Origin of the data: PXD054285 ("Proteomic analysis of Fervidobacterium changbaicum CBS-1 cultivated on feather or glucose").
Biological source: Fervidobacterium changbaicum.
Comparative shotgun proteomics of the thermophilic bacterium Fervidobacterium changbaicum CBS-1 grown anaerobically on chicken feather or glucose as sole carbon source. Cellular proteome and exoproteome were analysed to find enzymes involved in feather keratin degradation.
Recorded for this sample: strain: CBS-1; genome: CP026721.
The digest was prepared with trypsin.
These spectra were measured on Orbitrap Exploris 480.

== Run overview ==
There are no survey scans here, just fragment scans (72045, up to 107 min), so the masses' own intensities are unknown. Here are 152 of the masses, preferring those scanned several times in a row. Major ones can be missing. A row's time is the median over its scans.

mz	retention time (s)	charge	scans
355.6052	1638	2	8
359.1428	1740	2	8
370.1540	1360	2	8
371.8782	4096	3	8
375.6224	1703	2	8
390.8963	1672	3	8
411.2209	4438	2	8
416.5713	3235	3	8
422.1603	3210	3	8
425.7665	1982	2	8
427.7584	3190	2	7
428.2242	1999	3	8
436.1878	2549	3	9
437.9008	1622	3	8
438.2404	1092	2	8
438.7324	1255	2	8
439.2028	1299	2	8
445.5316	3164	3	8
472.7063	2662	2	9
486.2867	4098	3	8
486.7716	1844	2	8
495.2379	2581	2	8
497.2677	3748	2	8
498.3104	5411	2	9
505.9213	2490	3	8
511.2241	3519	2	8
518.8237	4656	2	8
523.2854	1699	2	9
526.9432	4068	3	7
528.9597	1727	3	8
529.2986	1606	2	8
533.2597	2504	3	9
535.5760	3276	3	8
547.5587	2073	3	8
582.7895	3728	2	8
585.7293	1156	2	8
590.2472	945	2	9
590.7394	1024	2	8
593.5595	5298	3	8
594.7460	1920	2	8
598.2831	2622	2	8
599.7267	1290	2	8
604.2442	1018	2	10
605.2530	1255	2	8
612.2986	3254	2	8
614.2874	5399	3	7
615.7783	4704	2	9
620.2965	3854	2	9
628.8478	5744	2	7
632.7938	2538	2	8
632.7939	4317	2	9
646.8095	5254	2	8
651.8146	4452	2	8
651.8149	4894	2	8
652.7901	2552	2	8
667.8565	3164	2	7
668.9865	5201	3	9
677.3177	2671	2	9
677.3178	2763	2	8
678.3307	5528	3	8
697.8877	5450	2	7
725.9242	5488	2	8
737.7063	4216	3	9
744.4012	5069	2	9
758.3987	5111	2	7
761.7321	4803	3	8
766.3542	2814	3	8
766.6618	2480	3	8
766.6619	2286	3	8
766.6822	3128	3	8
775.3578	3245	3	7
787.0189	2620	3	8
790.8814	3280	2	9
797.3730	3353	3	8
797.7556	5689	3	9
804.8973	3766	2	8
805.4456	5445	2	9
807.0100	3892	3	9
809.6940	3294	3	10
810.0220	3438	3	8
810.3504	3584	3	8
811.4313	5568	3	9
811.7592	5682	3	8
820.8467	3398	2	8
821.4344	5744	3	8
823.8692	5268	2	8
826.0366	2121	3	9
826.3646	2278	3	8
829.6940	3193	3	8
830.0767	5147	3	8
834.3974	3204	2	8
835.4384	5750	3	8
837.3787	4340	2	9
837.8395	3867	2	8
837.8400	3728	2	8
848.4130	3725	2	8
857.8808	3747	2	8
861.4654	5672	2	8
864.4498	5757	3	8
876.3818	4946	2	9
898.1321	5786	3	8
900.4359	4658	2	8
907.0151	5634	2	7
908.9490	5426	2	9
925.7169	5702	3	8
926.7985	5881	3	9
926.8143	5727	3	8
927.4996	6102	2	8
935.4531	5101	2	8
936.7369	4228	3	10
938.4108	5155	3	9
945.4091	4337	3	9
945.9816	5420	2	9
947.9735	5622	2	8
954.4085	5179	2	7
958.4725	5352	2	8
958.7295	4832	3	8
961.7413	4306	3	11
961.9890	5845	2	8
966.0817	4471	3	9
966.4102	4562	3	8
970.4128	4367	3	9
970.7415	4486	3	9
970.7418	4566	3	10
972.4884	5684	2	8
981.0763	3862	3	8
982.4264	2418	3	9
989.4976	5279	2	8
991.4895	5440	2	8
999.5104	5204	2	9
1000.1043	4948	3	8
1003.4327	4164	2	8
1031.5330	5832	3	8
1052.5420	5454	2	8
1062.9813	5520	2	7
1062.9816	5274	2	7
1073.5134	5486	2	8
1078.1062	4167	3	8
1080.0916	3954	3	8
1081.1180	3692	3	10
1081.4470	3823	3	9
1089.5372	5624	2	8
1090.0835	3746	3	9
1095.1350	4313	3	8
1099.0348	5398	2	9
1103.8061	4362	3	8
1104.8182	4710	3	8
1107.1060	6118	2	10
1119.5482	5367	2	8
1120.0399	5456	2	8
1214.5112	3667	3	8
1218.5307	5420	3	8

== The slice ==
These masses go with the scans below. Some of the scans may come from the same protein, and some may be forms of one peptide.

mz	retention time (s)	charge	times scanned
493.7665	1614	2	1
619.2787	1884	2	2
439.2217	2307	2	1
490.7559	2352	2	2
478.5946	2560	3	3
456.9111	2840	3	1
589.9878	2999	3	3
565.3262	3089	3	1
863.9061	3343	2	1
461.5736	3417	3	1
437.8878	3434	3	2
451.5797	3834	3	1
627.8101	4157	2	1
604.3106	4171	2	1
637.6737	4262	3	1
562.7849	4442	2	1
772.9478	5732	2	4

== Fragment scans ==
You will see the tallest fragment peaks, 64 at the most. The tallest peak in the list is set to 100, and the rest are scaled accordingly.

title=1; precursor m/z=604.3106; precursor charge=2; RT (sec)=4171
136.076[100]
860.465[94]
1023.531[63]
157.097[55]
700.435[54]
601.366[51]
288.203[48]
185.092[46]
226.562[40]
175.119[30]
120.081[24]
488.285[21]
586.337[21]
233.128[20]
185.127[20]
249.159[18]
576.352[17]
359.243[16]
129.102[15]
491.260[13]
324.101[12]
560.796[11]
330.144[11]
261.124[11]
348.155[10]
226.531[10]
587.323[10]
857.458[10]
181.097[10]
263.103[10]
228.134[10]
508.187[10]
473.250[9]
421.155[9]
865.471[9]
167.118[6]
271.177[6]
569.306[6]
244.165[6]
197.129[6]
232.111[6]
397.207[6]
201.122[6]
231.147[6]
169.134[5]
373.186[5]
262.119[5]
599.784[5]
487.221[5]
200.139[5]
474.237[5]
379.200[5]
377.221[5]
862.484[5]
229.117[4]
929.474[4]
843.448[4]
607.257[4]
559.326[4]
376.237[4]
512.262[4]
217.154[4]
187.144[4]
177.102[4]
Interpreted peaks: 175.119 y1 +R | 288.203 y2 +L | 359.243 y3 +A | 488.285 y4 +E | 601.366 y5 +I | 700.435 y6 +V | 860.465 y7 +C(cam) | 1023.531 y8 +Y | 560.796 y9²⁺ +P | 185.092 b2 +SP | 348.155 b3 +Y | 508.187 b4 +C(cam) | 607.257 b5 +V | 271.177 y2-NH3 | 843.448 y7-NH3 | 330.144 b3-H2O | 157.097 a2 | 185.127 int. AL | 233.128 int. PY-CO | 261.124 int. PY | 324.101 int. YC(cam) | 421.155 int. PYC(cam) | 136.076 imm Y
Top candidate: SPYC(cam)VIEALR - near certain, 99%

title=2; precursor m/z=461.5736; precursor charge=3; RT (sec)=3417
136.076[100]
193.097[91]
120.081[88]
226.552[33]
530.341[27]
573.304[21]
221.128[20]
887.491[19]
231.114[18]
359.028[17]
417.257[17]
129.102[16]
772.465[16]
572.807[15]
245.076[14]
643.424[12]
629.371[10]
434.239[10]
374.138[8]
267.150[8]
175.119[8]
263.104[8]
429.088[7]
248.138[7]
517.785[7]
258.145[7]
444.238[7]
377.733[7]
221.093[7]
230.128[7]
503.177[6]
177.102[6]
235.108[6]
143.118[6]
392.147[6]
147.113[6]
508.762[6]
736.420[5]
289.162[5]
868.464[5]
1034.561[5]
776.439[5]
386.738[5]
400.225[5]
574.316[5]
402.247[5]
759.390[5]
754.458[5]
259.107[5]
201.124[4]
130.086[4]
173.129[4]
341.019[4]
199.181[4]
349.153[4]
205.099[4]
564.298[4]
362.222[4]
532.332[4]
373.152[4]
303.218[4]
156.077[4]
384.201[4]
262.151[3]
Interpreted peaks: 147.113 y1 +K | 303.218 y2 +R | 417.257 y3 +N | 530.341 y4 +I | 643.424 y5 +L | 772.465 y6 +E | 386.738 y6²⁺ | 887.491 y7 +D | 1034.561 y8 +F | 517.785 y8²⁺ | 221.093 b2 +GY | 349.153 b3 +Q | 129.102 y1-H2O | 130.086 y1-NH3 | 754.458 y6-H2O | 377.733 y6-H2O²⁺ | 572.807 y9-H2O²⁺ | 573.304 y9-NH3²⁺ | 193.097 a2 | 235.108 int. FD-CO | 245.076 int. DE | 263.104 int. FD | 392.147 int. FDE | 120.081 imm F | 136.076 imm Y
Top candidate: GYQFDELINRK - near certain, 99%

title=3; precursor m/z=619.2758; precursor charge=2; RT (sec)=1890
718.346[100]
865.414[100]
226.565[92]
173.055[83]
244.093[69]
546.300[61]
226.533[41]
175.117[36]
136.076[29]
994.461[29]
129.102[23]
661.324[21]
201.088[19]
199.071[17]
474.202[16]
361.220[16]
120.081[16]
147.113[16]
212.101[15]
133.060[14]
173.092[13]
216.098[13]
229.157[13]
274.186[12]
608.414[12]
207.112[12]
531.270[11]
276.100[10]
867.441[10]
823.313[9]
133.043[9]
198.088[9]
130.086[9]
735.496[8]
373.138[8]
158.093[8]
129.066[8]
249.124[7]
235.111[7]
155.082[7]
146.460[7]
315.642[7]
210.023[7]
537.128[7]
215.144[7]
Interpreted peaks: 175.117 y1 +R | 274.186 y2 +V | 361.220 y3 +S | 546.300 y5 +GQ | 661.324 y6 +D | 718.346 y7 +G | 865.414 y8 +F | 994.461 y9 +E | 173.055 b2 +DG | 244.093 b3 +A | 373.138 b4 +E | 158.093 y1-NH3 | 216.098 a3 | 129.066 int. GA | 173.092 int. AE-CO | 201.088 int. AE | 120.081 imm F
Top candidate: DGAEFGDGQSVR - near certain, 99%

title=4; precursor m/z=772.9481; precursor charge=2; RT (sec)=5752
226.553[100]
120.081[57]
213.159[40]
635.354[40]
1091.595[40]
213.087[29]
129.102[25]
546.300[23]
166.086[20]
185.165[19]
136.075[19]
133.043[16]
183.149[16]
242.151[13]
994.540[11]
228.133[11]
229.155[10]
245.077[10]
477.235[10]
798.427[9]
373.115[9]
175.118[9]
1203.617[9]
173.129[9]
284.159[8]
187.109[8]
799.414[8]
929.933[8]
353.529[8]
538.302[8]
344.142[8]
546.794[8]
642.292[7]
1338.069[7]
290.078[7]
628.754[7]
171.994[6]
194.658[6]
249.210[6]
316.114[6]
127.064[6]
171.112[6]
Interpreted peaks: 538.302 y4 | 635.354 y5 +P | 798.427 y6 +Y | 994.540 y8 +PV | 1091.595 y9 +P | 546.300 y9²⁺ | 213.159 b2 +VI | 129.102 y1-H2O | 185.165 a2 | 120.081 imm F | 136.075 imm Y
Top candidate: VIIQPPVYPPFFK - near certain, 99%

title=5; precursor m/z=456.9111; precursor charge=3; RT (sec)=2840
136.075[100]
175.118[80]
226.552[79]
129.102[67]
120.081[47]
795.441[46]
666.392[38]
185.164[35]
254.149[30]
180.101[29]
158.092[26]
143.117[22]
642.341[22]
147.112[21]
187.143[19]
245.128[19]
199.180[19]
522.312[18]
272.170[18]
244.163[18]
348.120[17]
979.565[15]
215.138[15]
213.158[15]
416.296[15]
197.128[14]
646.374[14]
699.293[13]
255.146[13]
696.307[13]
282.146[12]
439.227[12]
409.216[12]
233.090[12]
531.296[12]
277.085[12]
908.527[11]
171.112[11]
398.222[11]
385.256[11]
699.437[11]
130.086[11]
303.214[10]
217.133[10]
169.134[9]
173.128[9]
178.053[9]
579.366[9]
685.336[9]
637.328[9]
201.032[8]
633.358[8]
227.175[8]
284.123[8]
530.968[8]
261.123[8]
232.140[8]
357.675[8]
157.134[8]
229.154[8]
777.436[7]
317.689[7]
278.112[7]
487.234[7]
Interpreted peaks: 175.118 y1 +R | 303.214 y2 +K | 416.296 y3 +I | 579.366 y4 +Y | 666.392 y5 +S | 795.441 y6 +E | 398.222 y6²⁺ | 908.527 y7 +I | 979.565 y8 +A | 261.123 b2 +IM(ox) | 158.092 y1-NH3 | 777.436 y6-H2O | 197.128 b2-CH4SO | 348.120 int. M(ox)EA | 136.075 imm Y
Top candidate: IM(ox)EAIESYIKR - near certain, 99%

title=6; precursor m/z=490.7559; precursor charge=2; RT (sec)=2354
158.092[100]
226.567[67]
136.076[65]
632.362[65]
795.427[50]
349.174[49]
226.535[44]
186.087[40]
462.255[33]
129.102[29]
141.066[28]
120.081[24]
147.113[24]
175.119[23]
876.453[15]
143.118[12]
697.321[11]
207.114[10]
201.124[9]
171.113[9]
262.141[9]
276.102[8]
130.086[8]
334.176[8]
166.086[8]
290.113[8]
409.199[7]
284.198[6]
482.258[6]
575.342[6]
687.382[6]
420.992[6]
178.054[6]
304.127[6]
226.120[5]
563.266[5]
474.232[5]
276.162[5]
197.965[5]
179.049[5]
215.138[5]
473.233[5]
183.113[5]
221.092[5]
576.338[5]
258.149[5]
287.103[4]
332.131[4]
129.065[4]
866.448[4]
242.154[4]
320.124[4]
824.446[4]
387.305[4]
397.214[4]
Interpreted peaks: 147.113 y1 +K | 262.141 y2 +D | 349.174 y3 +S | 462.255 y4 +I | 575.342 y5 +I | 632.362 y6 +G | 795.427 y7 +Y | 186.087 b2 +NA | 129.102 y1-H2O | 130.086 y1-NH3 | 158.092 a2 | 143.118 int. GI-CO | 171.113 int. GI | 183.113 int. IS-H2O | 201.124 int. IS | 221.092 int. YG | 284.198 int. GII | 334.176 int. YGI | 136.076 imm Y
Top candidate: NAYGIISDK - near certain, 99%

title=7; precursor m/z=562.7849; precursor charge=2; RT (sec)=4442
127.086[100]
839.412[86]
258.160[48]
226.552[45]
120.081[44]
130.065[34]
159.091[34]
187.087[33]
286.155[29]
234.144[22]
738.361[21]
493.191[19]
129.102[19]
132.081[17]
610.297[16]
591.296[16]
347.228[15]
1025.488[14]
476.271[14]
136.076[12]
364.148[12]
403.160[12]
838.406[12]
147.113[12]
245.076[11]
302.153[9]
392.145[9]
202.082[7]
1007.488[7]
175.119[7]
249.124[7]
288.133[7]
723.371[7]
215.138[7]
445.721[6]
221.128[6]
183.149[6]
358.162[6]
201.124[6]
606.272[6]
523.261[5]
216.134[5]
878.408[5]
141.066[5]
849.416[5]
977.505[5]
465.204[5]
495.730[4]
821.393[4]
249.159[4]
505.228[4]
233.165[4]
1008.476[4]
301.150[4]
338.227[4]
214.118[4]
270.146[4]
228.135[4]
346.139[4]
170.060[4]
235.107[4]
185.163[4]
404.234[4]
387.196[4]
Interpreted peaks: 147.113 y1 +K | 234.144 y2 +S | 347.228 y3 +L | 476.271 y4 +E | 591.296 y5 +D | 738.361 y6 +F | 839.412 y7 +T | 1025.488 y8 +W | 286.155 b2 +VW | 387.196 b3 +T | 129.102 y1-H2O | 216.134 y2-H2O | 821.393 y7-H2O | 1007.488 y8-H2O | 258.160 a2 | 201.124 int. LS | 221.128 int. TF-CO | 245.076 int. DE | 249.124 int. TF | 288.133 int. WT | 346.139 int. TFD-H2O | 358.162 int. DEL | 364.148 int. TFD | 392.145 int. FDE | 493.191 int. TFDE | 505.228 int. FDEL | 120.081 imm F | 159.091 imm W
Top candidate: VWTFDELSK - near certain, 99%

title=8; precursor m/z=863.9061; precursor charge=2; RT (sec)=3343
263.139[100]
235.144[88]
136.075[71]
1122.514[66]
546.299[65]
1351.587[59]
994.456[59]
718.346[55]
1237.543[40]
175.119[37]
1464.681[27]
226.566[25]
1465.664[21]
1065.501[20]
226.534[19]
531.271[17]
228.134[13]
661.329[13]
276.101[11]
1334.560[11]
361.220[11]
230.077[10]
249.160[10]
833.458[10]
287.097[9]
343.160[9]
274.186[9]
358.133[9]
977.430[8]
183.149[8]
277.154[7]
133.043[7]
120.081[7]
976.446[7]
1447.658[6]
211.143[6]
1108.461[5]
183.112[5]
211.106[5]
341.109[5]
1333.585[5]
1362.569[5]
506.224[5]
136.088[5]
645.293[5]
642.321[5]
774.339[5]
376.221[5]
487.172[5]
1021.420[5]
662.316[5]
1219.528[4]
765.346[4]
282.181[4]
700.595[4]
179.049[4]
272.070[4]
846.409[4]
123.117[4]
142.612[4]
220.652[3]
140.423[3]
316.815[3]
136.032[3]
Relative to scan 3, this peptide measures about 489.26 Da heavier. Recurring here: that scan's y1, y2, y3, y5, y6, y7 and y9. Moved by the same mass: that scan's b2 to 662.316 (b6 here).
Interpreted peaks: 175.119 y1 +R | 274.186 y2 +V | 361.220 y3 +S | 546.299 y5 +GQ | 661.329 y6 +D | 718.346 y7 +G | 994.456 y9 +EF | 1065.501 y10 +A | 1122.514 y11 +G | 1237.543 y12 +D | 1351.587 y13 +N | 1464.681 y14 +L | 263.139 b2 +VY | 376.221 b3 +L | 662.316 b6 +NDG | 976.446 y9-H2O | 977.430 y9-NH3 | 1219.528 y12-H2O | 1333.585 y13-H2O | 1334.560 y13-NH3 | 1447.658 y14-NH3 | 645.293 b6-NH3 | 235.144 a2 | 228.134 int. LN | 230.077 int. ND | 249.160 int. YL-CO | 277.154 int. YL | 287.097 int. NDG | 343.160 int. LND | 358.133 int. NDGA | 506.224 int. YLND | 120.081 imm F | 136.075 imm Y
Top candidate: VYLNDGAEFGDGQSVR - near certain, 99%

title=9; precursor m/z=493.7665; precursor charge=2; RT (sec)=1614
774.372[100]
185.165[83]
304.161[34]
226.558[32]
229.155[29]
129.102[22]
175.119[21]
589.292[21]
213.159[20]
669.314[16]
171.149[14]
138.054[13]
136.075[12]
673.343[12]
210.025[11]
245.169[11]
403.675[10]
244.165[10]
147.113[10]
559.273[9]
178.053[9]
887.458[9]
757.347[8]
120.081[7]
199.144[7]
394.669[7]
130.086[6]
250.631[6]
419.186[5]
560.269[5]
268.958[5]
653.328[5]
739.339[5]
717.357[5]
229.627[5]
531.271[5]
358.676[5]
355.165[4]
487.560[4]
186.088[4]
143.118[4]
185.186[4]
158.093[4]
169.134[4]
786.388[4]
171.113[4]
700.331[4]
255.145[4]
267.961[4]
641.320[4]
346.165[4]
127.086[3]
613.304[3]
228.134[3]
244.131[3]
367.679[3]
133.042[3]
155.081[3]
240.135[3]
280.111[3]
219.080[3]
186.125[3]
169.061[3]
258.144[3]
Interpreted peaks: 175.119 y1 +R | 304.161 y2 +E | 419.186 y3 +D | 589.292 y5 +GI | 717.357 y6 +Q | 774.372 y7 +G | 887.458 y8 +I | 213.159 b2 +VI | 158.093 y1-NH3 | 700.331 y6-NH3 | 757.347 y7-NH3 | 185.165 a2 | 143.118 int. IG-CO | 171.113 int. IG | 186.088 int. GQ
Top candidate: VIGQGIDER - near certain, 99%

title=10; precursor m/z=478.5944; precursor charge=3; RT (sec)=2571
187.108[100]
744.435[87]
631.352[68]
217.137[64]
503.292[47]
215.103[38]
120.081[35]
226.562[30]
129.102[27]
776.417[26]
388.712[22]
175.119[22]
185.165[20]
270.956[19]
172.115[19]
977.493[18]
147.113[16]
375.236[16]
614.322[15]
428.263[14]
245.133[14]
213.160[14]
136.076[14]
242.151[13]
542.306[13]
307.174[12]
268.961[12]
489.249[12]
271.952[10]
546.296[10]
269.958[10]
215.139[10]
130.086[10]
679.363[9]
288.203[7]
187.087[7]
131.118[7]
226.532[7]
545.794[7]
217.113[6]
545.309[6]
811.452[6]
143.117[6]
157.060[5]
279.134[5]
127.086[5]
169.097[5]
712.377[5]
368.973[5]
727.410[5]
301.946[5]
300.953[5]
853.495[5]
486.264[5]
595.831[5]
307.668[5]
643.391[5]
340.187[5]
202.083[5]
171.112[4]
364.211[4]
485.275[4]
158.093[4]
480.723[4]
Interpreted peaks: 175.119 y1 +R | 428.263 y4 +PVG | 542.306 y5 +N | 679.363 y6 +H | 340.187 y6²⁺ | 776.417 y7 +P | 388.712 y7²⁺ | 977.493 y9 +SN | 489.249 y9²⁺ | 545.794 y10²⁺ +I | 245.133 b2 +MI | 158.093 y1-NH3 | 217.137 a2
Top candidate: MIVISNPHNPVGR - near certain, 99%

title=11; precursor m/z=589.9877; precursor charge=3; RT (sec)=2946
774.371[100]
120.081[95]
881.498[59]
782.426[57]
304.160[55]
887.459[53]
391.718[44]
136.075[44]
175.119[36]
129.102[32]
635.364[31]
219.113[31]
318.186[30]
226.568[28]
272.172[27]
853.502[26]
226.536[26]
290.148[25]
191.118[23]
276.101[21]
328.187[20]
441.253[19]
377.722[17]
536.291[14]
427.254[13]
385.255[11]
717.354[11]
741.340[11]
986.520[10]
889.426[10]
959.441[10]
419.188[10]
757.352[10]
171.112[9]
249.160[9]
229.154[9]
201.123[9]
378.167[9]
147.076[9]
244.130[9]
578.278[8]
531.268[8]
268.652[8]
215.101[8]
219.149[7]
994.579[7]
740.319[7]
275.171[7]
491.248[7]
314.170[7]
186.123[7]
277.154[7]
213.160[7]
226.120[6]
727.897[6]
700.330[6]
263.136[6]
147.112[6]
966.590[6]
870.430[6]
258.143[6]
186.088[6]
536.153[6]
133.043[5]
Against scan 9, the neutral mass is about 781.42 Da heavier. Recurring here: that scan's y1, y2, y3, y6, y7 and y8. Moved by the same mass: scan 9's b2 to 994.579 (b8 here).
Interpreted peaks: 175.119 y1 +R | 304.160 y2 +E | 419.188 y3 +D | 717.354 y6 +QGI | 774.371 y7 +G | 887.459 y8 +I | 986.520 y9 +V | 536.291 b4 | 268.652 b4²⁺ | 635.364 b5 +V | 318.186 b5²⁺ | 782.426 b6 +F | 391.718 b6²⁺ | 881.498 b7 +V | 441.253 b7²⁺ | 994.579 b8 +I | 700.330 y6-NH3 | 757.352 y7-NH3 | 870.430 y8-NH3 | 853.502 a7 | 966.590 a8 | 171.112 int. IG | 186.088 int. GQ | 213.160 int. VI | 120.081 imm F
Top candidate: IRHEVFVIGQGIDER - near certain, 99%

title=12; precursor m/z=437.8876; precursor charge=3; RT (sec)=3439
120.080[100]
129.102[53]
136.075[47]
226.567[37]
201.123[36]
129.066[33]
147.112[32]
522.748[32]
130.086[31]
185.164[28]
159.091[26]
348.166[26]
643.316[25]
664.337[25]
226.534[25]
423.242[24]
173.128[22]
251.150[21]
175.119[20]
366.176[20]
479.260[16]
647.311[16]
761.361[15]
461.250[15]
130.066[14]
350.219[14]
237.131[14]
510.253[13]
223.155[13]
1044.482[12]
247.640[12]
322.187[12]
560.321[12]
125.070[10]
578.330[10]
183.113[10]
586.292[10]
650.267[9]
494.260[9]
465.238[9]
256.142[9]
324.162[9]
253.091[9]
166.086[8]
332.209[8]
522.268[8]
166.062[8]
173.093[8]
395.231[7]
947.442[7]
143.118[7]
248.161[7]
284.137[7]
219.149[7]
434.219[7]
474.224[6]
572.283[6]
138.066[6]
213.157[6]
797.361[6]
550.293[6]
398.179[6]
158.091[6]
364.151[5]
Interpreted peaks: 175.119 y1 +R | 322.187 y2 +F | 423.242 y3 +T | 586.292 y4 +Y | 643.316 y5 +G | 366.176 b3 +VEH | 522.268 b5 +GV | 158.091 y1-NH3 | 465.238 y8-NH3²⁺ | 348.166 b3-H2O | 201.123 a2 | 120.080 imm F | 136.075 imm Y
Top candidate: VEHGVFGYTFR - near certain, 99%

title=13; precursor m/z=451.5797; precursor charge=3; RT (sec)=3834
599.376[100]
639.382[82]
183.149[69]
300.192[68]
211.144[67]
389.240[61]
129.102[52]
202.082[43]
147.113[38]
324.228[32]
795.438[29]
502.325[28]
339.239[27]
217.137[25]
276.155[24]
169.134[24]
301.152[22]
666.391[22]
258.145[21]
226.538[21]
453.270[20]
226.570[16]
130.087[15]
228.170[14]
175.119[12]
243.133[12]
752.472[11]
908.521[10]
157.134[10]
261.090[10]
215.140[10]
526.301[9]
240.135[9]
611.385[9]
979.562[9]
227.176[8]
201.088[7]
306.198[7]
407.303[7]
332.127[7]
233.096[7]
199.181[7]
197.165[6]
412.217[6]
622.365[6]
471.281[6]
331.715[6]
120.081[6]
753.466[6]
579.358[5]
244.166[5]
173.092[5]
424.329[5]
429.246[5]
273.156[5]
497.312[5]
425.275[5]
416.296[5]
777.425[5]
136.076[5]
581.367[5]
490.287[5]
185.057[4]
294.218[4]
Compared with scan 5, this peptide measures about 15.99 Da lighter. Recurring here: scan 5's y1, y3, y4, y5, y6, y7 and y8.
Interpreted peaks: 175.119 y1 +R | 416.296 y3 +IK | 579.358 y4 +Y | 666.391 y5 +S | 795.438 y6 +E | 908.521 y7 +I | 979.562 y8 +A | 490.287 y8²⁺ | 777.425 y6-H2O | 217.137 a2 | 136.076 imm Y
Top candidate: IMEAIESYIKR - very likely, 90%

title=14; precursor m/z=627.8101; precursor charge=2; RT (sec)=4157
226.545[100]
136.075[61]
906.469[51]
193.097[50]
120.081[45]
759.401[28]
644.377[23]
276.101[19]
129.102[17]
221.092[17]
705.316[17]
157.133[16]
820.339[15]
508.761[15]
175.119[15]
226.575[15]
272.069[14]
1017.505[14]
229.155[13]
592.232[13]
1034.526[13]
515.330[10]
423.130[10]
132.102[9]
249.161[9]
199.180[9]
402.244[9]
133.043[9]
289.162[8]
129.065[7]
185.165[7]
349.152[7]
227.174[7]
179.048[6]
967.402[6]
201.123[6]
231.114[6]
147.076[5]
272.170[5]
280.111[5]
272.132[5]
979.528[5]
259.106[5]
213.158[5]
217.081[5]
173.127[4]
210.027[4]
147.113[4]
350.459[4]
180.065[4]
Relative to scan 2, this peptide measures about 128.09 Da lighter. Recurring here: scan 2's b2 and b3. Shifted by that mass: that scan's y2 to 175.119 (y1 here), y3 to 289.162 (y2 here), y4 to 402.244 (y3 here), y5 to 515.330 (y4 here), y6 to 644.377 (y5 here).
Interpreted peaks: 175.119 y1 +R | 289.162 y2 +N | 402.244 y3 +I | 515.330 y4 +L | 644.377 y5 +E | 759.401 y6 +D | 906.469 y7 +F | 1034.526 y8 +Q | 221.092 b2 +GY | 349.152 b3 +Q | 1017.505 y8-NH3 | 508.761 y8-H2O²⁺ | 193.097 a2 | 199.180 int. LI-CO | 227.174 int. LI | 120.081 imm F | 136.075 imm Y
Top candidate: GYQFDELINR - near certain, 99%

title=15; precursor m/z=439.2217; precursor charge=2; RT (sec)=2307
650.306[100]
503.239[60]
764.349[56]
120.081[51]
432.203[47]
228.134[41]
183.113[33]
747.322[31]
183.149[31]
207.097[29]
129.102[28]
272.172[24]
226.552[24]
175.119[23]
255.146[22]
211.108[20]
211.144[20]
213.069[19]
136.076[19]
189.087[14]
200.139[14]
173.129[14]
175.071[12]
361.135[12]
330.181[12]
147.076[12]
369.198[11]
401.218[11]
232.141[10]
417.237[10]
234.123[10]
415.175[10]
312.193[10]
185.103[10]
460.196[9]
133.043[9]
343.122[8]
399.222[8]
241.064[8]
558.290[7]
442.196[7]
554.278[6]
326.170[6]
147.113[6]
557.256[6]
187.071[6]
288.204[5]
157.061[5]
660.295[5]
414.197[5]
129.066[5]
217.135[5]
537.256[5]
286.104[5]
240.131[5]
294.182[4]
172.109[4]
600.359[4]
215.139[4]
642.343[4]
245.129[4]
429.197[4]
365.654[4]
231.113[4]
Interpreted peaks: 175.119 y1 +R | 272.172 y2 +P | 432.203 y3 +C(cam) | 503.239 y4 +A | 650.306 y5 +F | 764.349 y6 +N | 228.134 b2 +LN | 255.146 y2-NH3 | 415.175 y3-NH3 | 747.322 y6-NH3 | 211.108 b2-NH3 | 200.139 a2 | 120.081 imm F | 133.043 imm C(cam)
Top candidate: LNFAC(cam)PR - near certain, 99%

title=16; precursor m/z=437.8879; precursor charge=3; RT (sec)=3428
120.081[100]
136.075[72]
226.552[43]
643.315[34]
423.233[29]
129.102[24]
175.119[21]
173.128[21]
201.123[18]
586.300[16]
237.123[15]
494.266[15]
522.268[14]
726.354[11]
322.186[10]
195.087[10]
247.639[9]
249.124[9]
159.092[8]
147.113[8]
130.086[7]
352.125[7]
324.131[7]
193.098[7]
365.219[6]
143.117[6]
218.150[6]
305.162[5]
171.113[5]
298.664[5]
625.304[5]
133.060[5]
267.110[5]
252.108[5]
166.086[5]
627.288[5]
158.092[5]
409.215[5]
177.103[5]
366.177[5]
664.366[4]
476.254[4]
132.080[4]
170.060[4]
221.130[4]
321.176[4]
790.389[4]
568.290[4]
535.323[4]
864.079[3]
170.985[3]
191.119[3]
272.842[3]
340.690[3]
Same precursor as scan 12 and at about the same time. Shared peaks include scan 12's b3, b5, y1, y2, y3, y4 and y5.
Interpreted peaks: 175.119 y1 +R | 322.186 y2 +F | 423.233 y3 +T | 586.300 y4 +Y | 643.315 y5 +G | 790.389 y6 +F | 366.177 b3 +VEH | 522.268 b5 +GV | 726.354 b7 +FG | 158.092 y1-NH3 | 305.162 y2-NH3 | 568.290 y4-H2O | 625.304 y5-H2O | 201.123 a2 | 195.087 int. HG | 249.124 int. TF | 267.110 int. EH | 324.131 int. EHG | 120.081 imm F | 136.075 imm Y
Top candidate: VEHGVFGYTFR - near certain, 99%

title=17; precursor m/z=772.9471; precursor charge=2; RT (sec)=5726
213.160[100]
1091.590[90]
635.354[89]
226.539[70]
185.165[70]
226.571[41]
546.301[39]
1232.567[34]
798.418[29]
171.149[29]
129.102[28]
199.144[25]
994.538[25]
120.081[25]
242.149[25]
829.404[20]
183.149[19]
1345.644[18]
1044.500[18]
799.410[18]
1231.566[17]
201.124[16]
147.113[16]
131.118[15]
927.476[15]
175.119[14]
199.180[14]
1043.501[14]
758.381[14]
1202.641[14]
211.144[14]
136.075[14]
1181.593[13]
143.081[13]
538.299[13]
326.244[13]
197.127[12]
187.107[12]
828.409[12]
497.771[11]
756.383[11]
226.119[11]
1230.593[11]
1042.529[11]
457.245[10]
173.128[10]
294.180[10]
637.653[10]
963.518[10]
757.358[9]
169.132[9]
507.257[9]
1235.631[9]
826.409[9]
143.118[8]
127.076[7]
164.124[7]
The same precursor as scan 4 and at about the same time. Recurring here: scan 4's b2, y4, y5, y6, y8, y9 and y9²⁺.
Interpreted peaks: 147.113 y1 +K | 294.180 y2 +F | 538.299 y4 +PF | 635.354 y5 +P | 798.418 y6 +Y | 994.538 y8 +PV | 497.771 y8²⁺ | 1091.590 y9 +P | 546.301 y9²⁺ | 213.160 b2 +VI | 326.244 b3 +I | 129.102 y1-H2O | 185.165 a2 | 169.132 int. PV-CO | 197.127 int. PV | 226.119 int. QP | 242.149 int. IQ | 457.245 int. PPVY | 120.081 imm F | 136.075 imm Y
Top candidate: VIIQPPVYPPFFK - near certain, 99%

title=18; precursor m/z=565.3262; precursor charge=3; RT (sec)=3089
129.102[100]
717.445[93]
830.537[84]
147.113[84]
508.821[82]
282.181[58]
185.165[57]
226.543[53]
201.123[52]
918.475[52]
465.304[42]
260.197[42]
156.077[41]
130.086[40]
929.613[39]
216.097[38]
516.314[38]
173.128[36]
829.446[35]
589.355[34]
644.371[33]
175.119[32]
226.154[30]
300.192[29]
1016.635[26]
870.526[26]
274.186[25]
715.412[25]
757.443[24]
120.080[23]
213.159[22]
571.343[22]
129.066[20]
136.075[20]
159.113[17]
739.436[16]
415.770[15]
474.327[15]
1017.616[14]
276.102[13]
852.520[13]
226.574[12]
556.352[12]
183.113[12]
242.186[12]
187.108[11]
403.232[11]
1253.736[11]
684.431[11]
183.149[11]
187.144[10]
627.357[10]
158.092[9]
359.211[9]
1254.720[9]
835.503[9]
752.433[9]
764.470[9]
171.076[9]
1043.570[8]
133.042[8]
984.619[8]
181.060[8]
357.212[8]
Interpreted peaks: 175.119 y1 +R | 274.186 y2 +V | 403.232 y3 +E | 516.314 y4 +L | 644.371 y5 +Q | 715.412 y6 +A | 829.446 y7 +N | 1043.570 y9 +TL | 1253.736 y11 +PI | 627.357 y11²⁺ | 216.097 b2 +TN | 752.433 b7 | 158.092 y1-NH3
Top candidate: TNPKPITLNAQLEVR - near certain, 99%

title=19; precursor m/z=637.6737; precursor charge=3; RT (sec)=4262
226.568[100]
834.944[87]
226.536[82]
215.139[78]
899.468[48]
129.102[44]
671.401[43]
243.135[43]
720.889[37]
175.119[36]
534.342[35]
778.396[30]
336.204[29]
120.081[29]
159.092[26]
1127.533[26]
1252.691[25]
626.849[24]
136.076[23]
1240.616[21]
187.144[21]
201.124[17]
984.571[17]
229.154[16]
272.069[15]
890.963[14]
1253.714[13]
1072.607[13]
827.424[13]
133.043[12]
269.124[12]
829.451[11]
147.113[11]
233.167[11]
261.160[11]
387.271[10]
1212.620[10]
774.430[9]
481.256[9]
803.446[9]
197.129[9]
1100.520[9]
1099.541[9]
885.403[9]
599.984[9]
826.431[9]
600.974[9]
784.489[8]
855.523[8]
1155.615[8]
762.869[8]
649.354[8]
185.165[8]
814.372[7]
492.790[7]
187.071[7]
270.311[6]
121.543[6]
Interpreted peaks: 175.119 y1 +R | 387.271 y3 +LV | 534.342 y4 +F | 671.401 y5 +H | 336.204 y5²⁺ | 784.489 y6 +I | 855.523 y7 +A | 720.889 y12²⁺ | 778.396 y13²⁺ +D | 834.944 y14²⁺ +L | 899.468 y15²⁺ +E | 599.984 y15³⁺ | 243.135 b2 +LE | 1127.533 b10 | 1240.616 b11 +I | 762.869 b13²⁺ +HF | 826.431 y14-NH3²⁺ | 890.963 y15-NH3²⁺ | 215.139 a2 | 1099.541 a10 | 1212.620 a11 | 233.167 int. FL-CO | 261.160 int. FL | 120.081 imm F
Top candidate: LELDGRDEQAIHFLVR - near certain, 99%

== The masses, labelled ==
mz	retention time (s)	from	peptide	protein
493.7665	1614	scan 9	VIGQGIDER	cysteine-S-conjugate beta-lyase (A0AAE5XCT8)
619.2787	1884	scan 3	DGAEFGDGQSVR	cysteine-S-conjugate beta-lyase (A0AAE5XCT8)
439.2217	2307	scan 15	LNFAC(cam)PR	cysteine-S-conjugate beta-lyase (A0AAE5XCT8)
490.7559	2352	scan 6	NAYGIISDK	cysteine-S-conjugate beta-lyase (A0AAE5XCT8)
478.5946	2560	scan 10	MIVISNPHNPVGR	cysteine-S-conjugate beta-lyase (A0AAE5XCT8)
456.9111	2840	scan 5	IM(ox)EAIESYIKR	cysteine-S-conjugate beta-lyase (A0AAE5XCT8)
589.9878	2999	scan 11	IRHEVFVIGQGIDER	cysteine-S-conjugate beta-lyase (A0AAE5XCT8)
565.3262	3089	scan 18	TNPKPITLNAQLEVR	cysteine-S-conjugate beta-lyase (A0AAE5XCT8)
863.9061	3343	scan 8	VYLNDGAEFGDGQSVR	cysteine-S-conjugate beta-lyase (A0AAE5XCT8)
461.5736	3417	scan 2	GYQFDELINRK	cysteine-S-conjugate beta-lyase (A0AAE5XCT8)
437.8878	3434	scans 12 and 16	VEHGVFGYTFR	cysteine-S-conjugate beta-lyase (A0AAE5XCT8)
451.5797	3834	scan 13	IMEAIESYIKR	cysteine-S-conjugate beta-lyase (A0AAE5XCT8)
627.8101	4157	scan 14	GYQFDELINR	cysteine-S-conjugate beta-lyase (A0AAE5XCT8)
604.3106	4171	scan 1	SPYC(cam)VIEALR	cysteine-S-conjugate beta-lyase (A0AAE5XCT8)
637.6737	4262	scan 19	LELDGRDEQAIHFLVR	cysteine-S-conjugate beta-lyase (A0AAE5XCT8)
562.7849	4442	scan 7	VWTFDELSK	cysteine-S-conjugate beta-lyase (A0AAE5XCT8)
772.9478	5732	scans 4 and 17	VIIQPPVYPPFFK	cysteine-S-conjugate beta-lyase (A0AAE5XCT8)

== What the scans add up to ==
- Scans 1, 2, 3, 4, 5, 6, 7, 8, 9, 10, 11, 12, 13, 14, 15, 16, 17, 18 and 19: 16 peptides of cysteine-S-conjugate beta-lyase (CBS1_09430, A0AAE5XCT8). These scans cover residues 4-14, 44-53, 56-66, 115-127, 165-186, 242-250, 344-366, 402-432 and 470-495 of its 528 residues.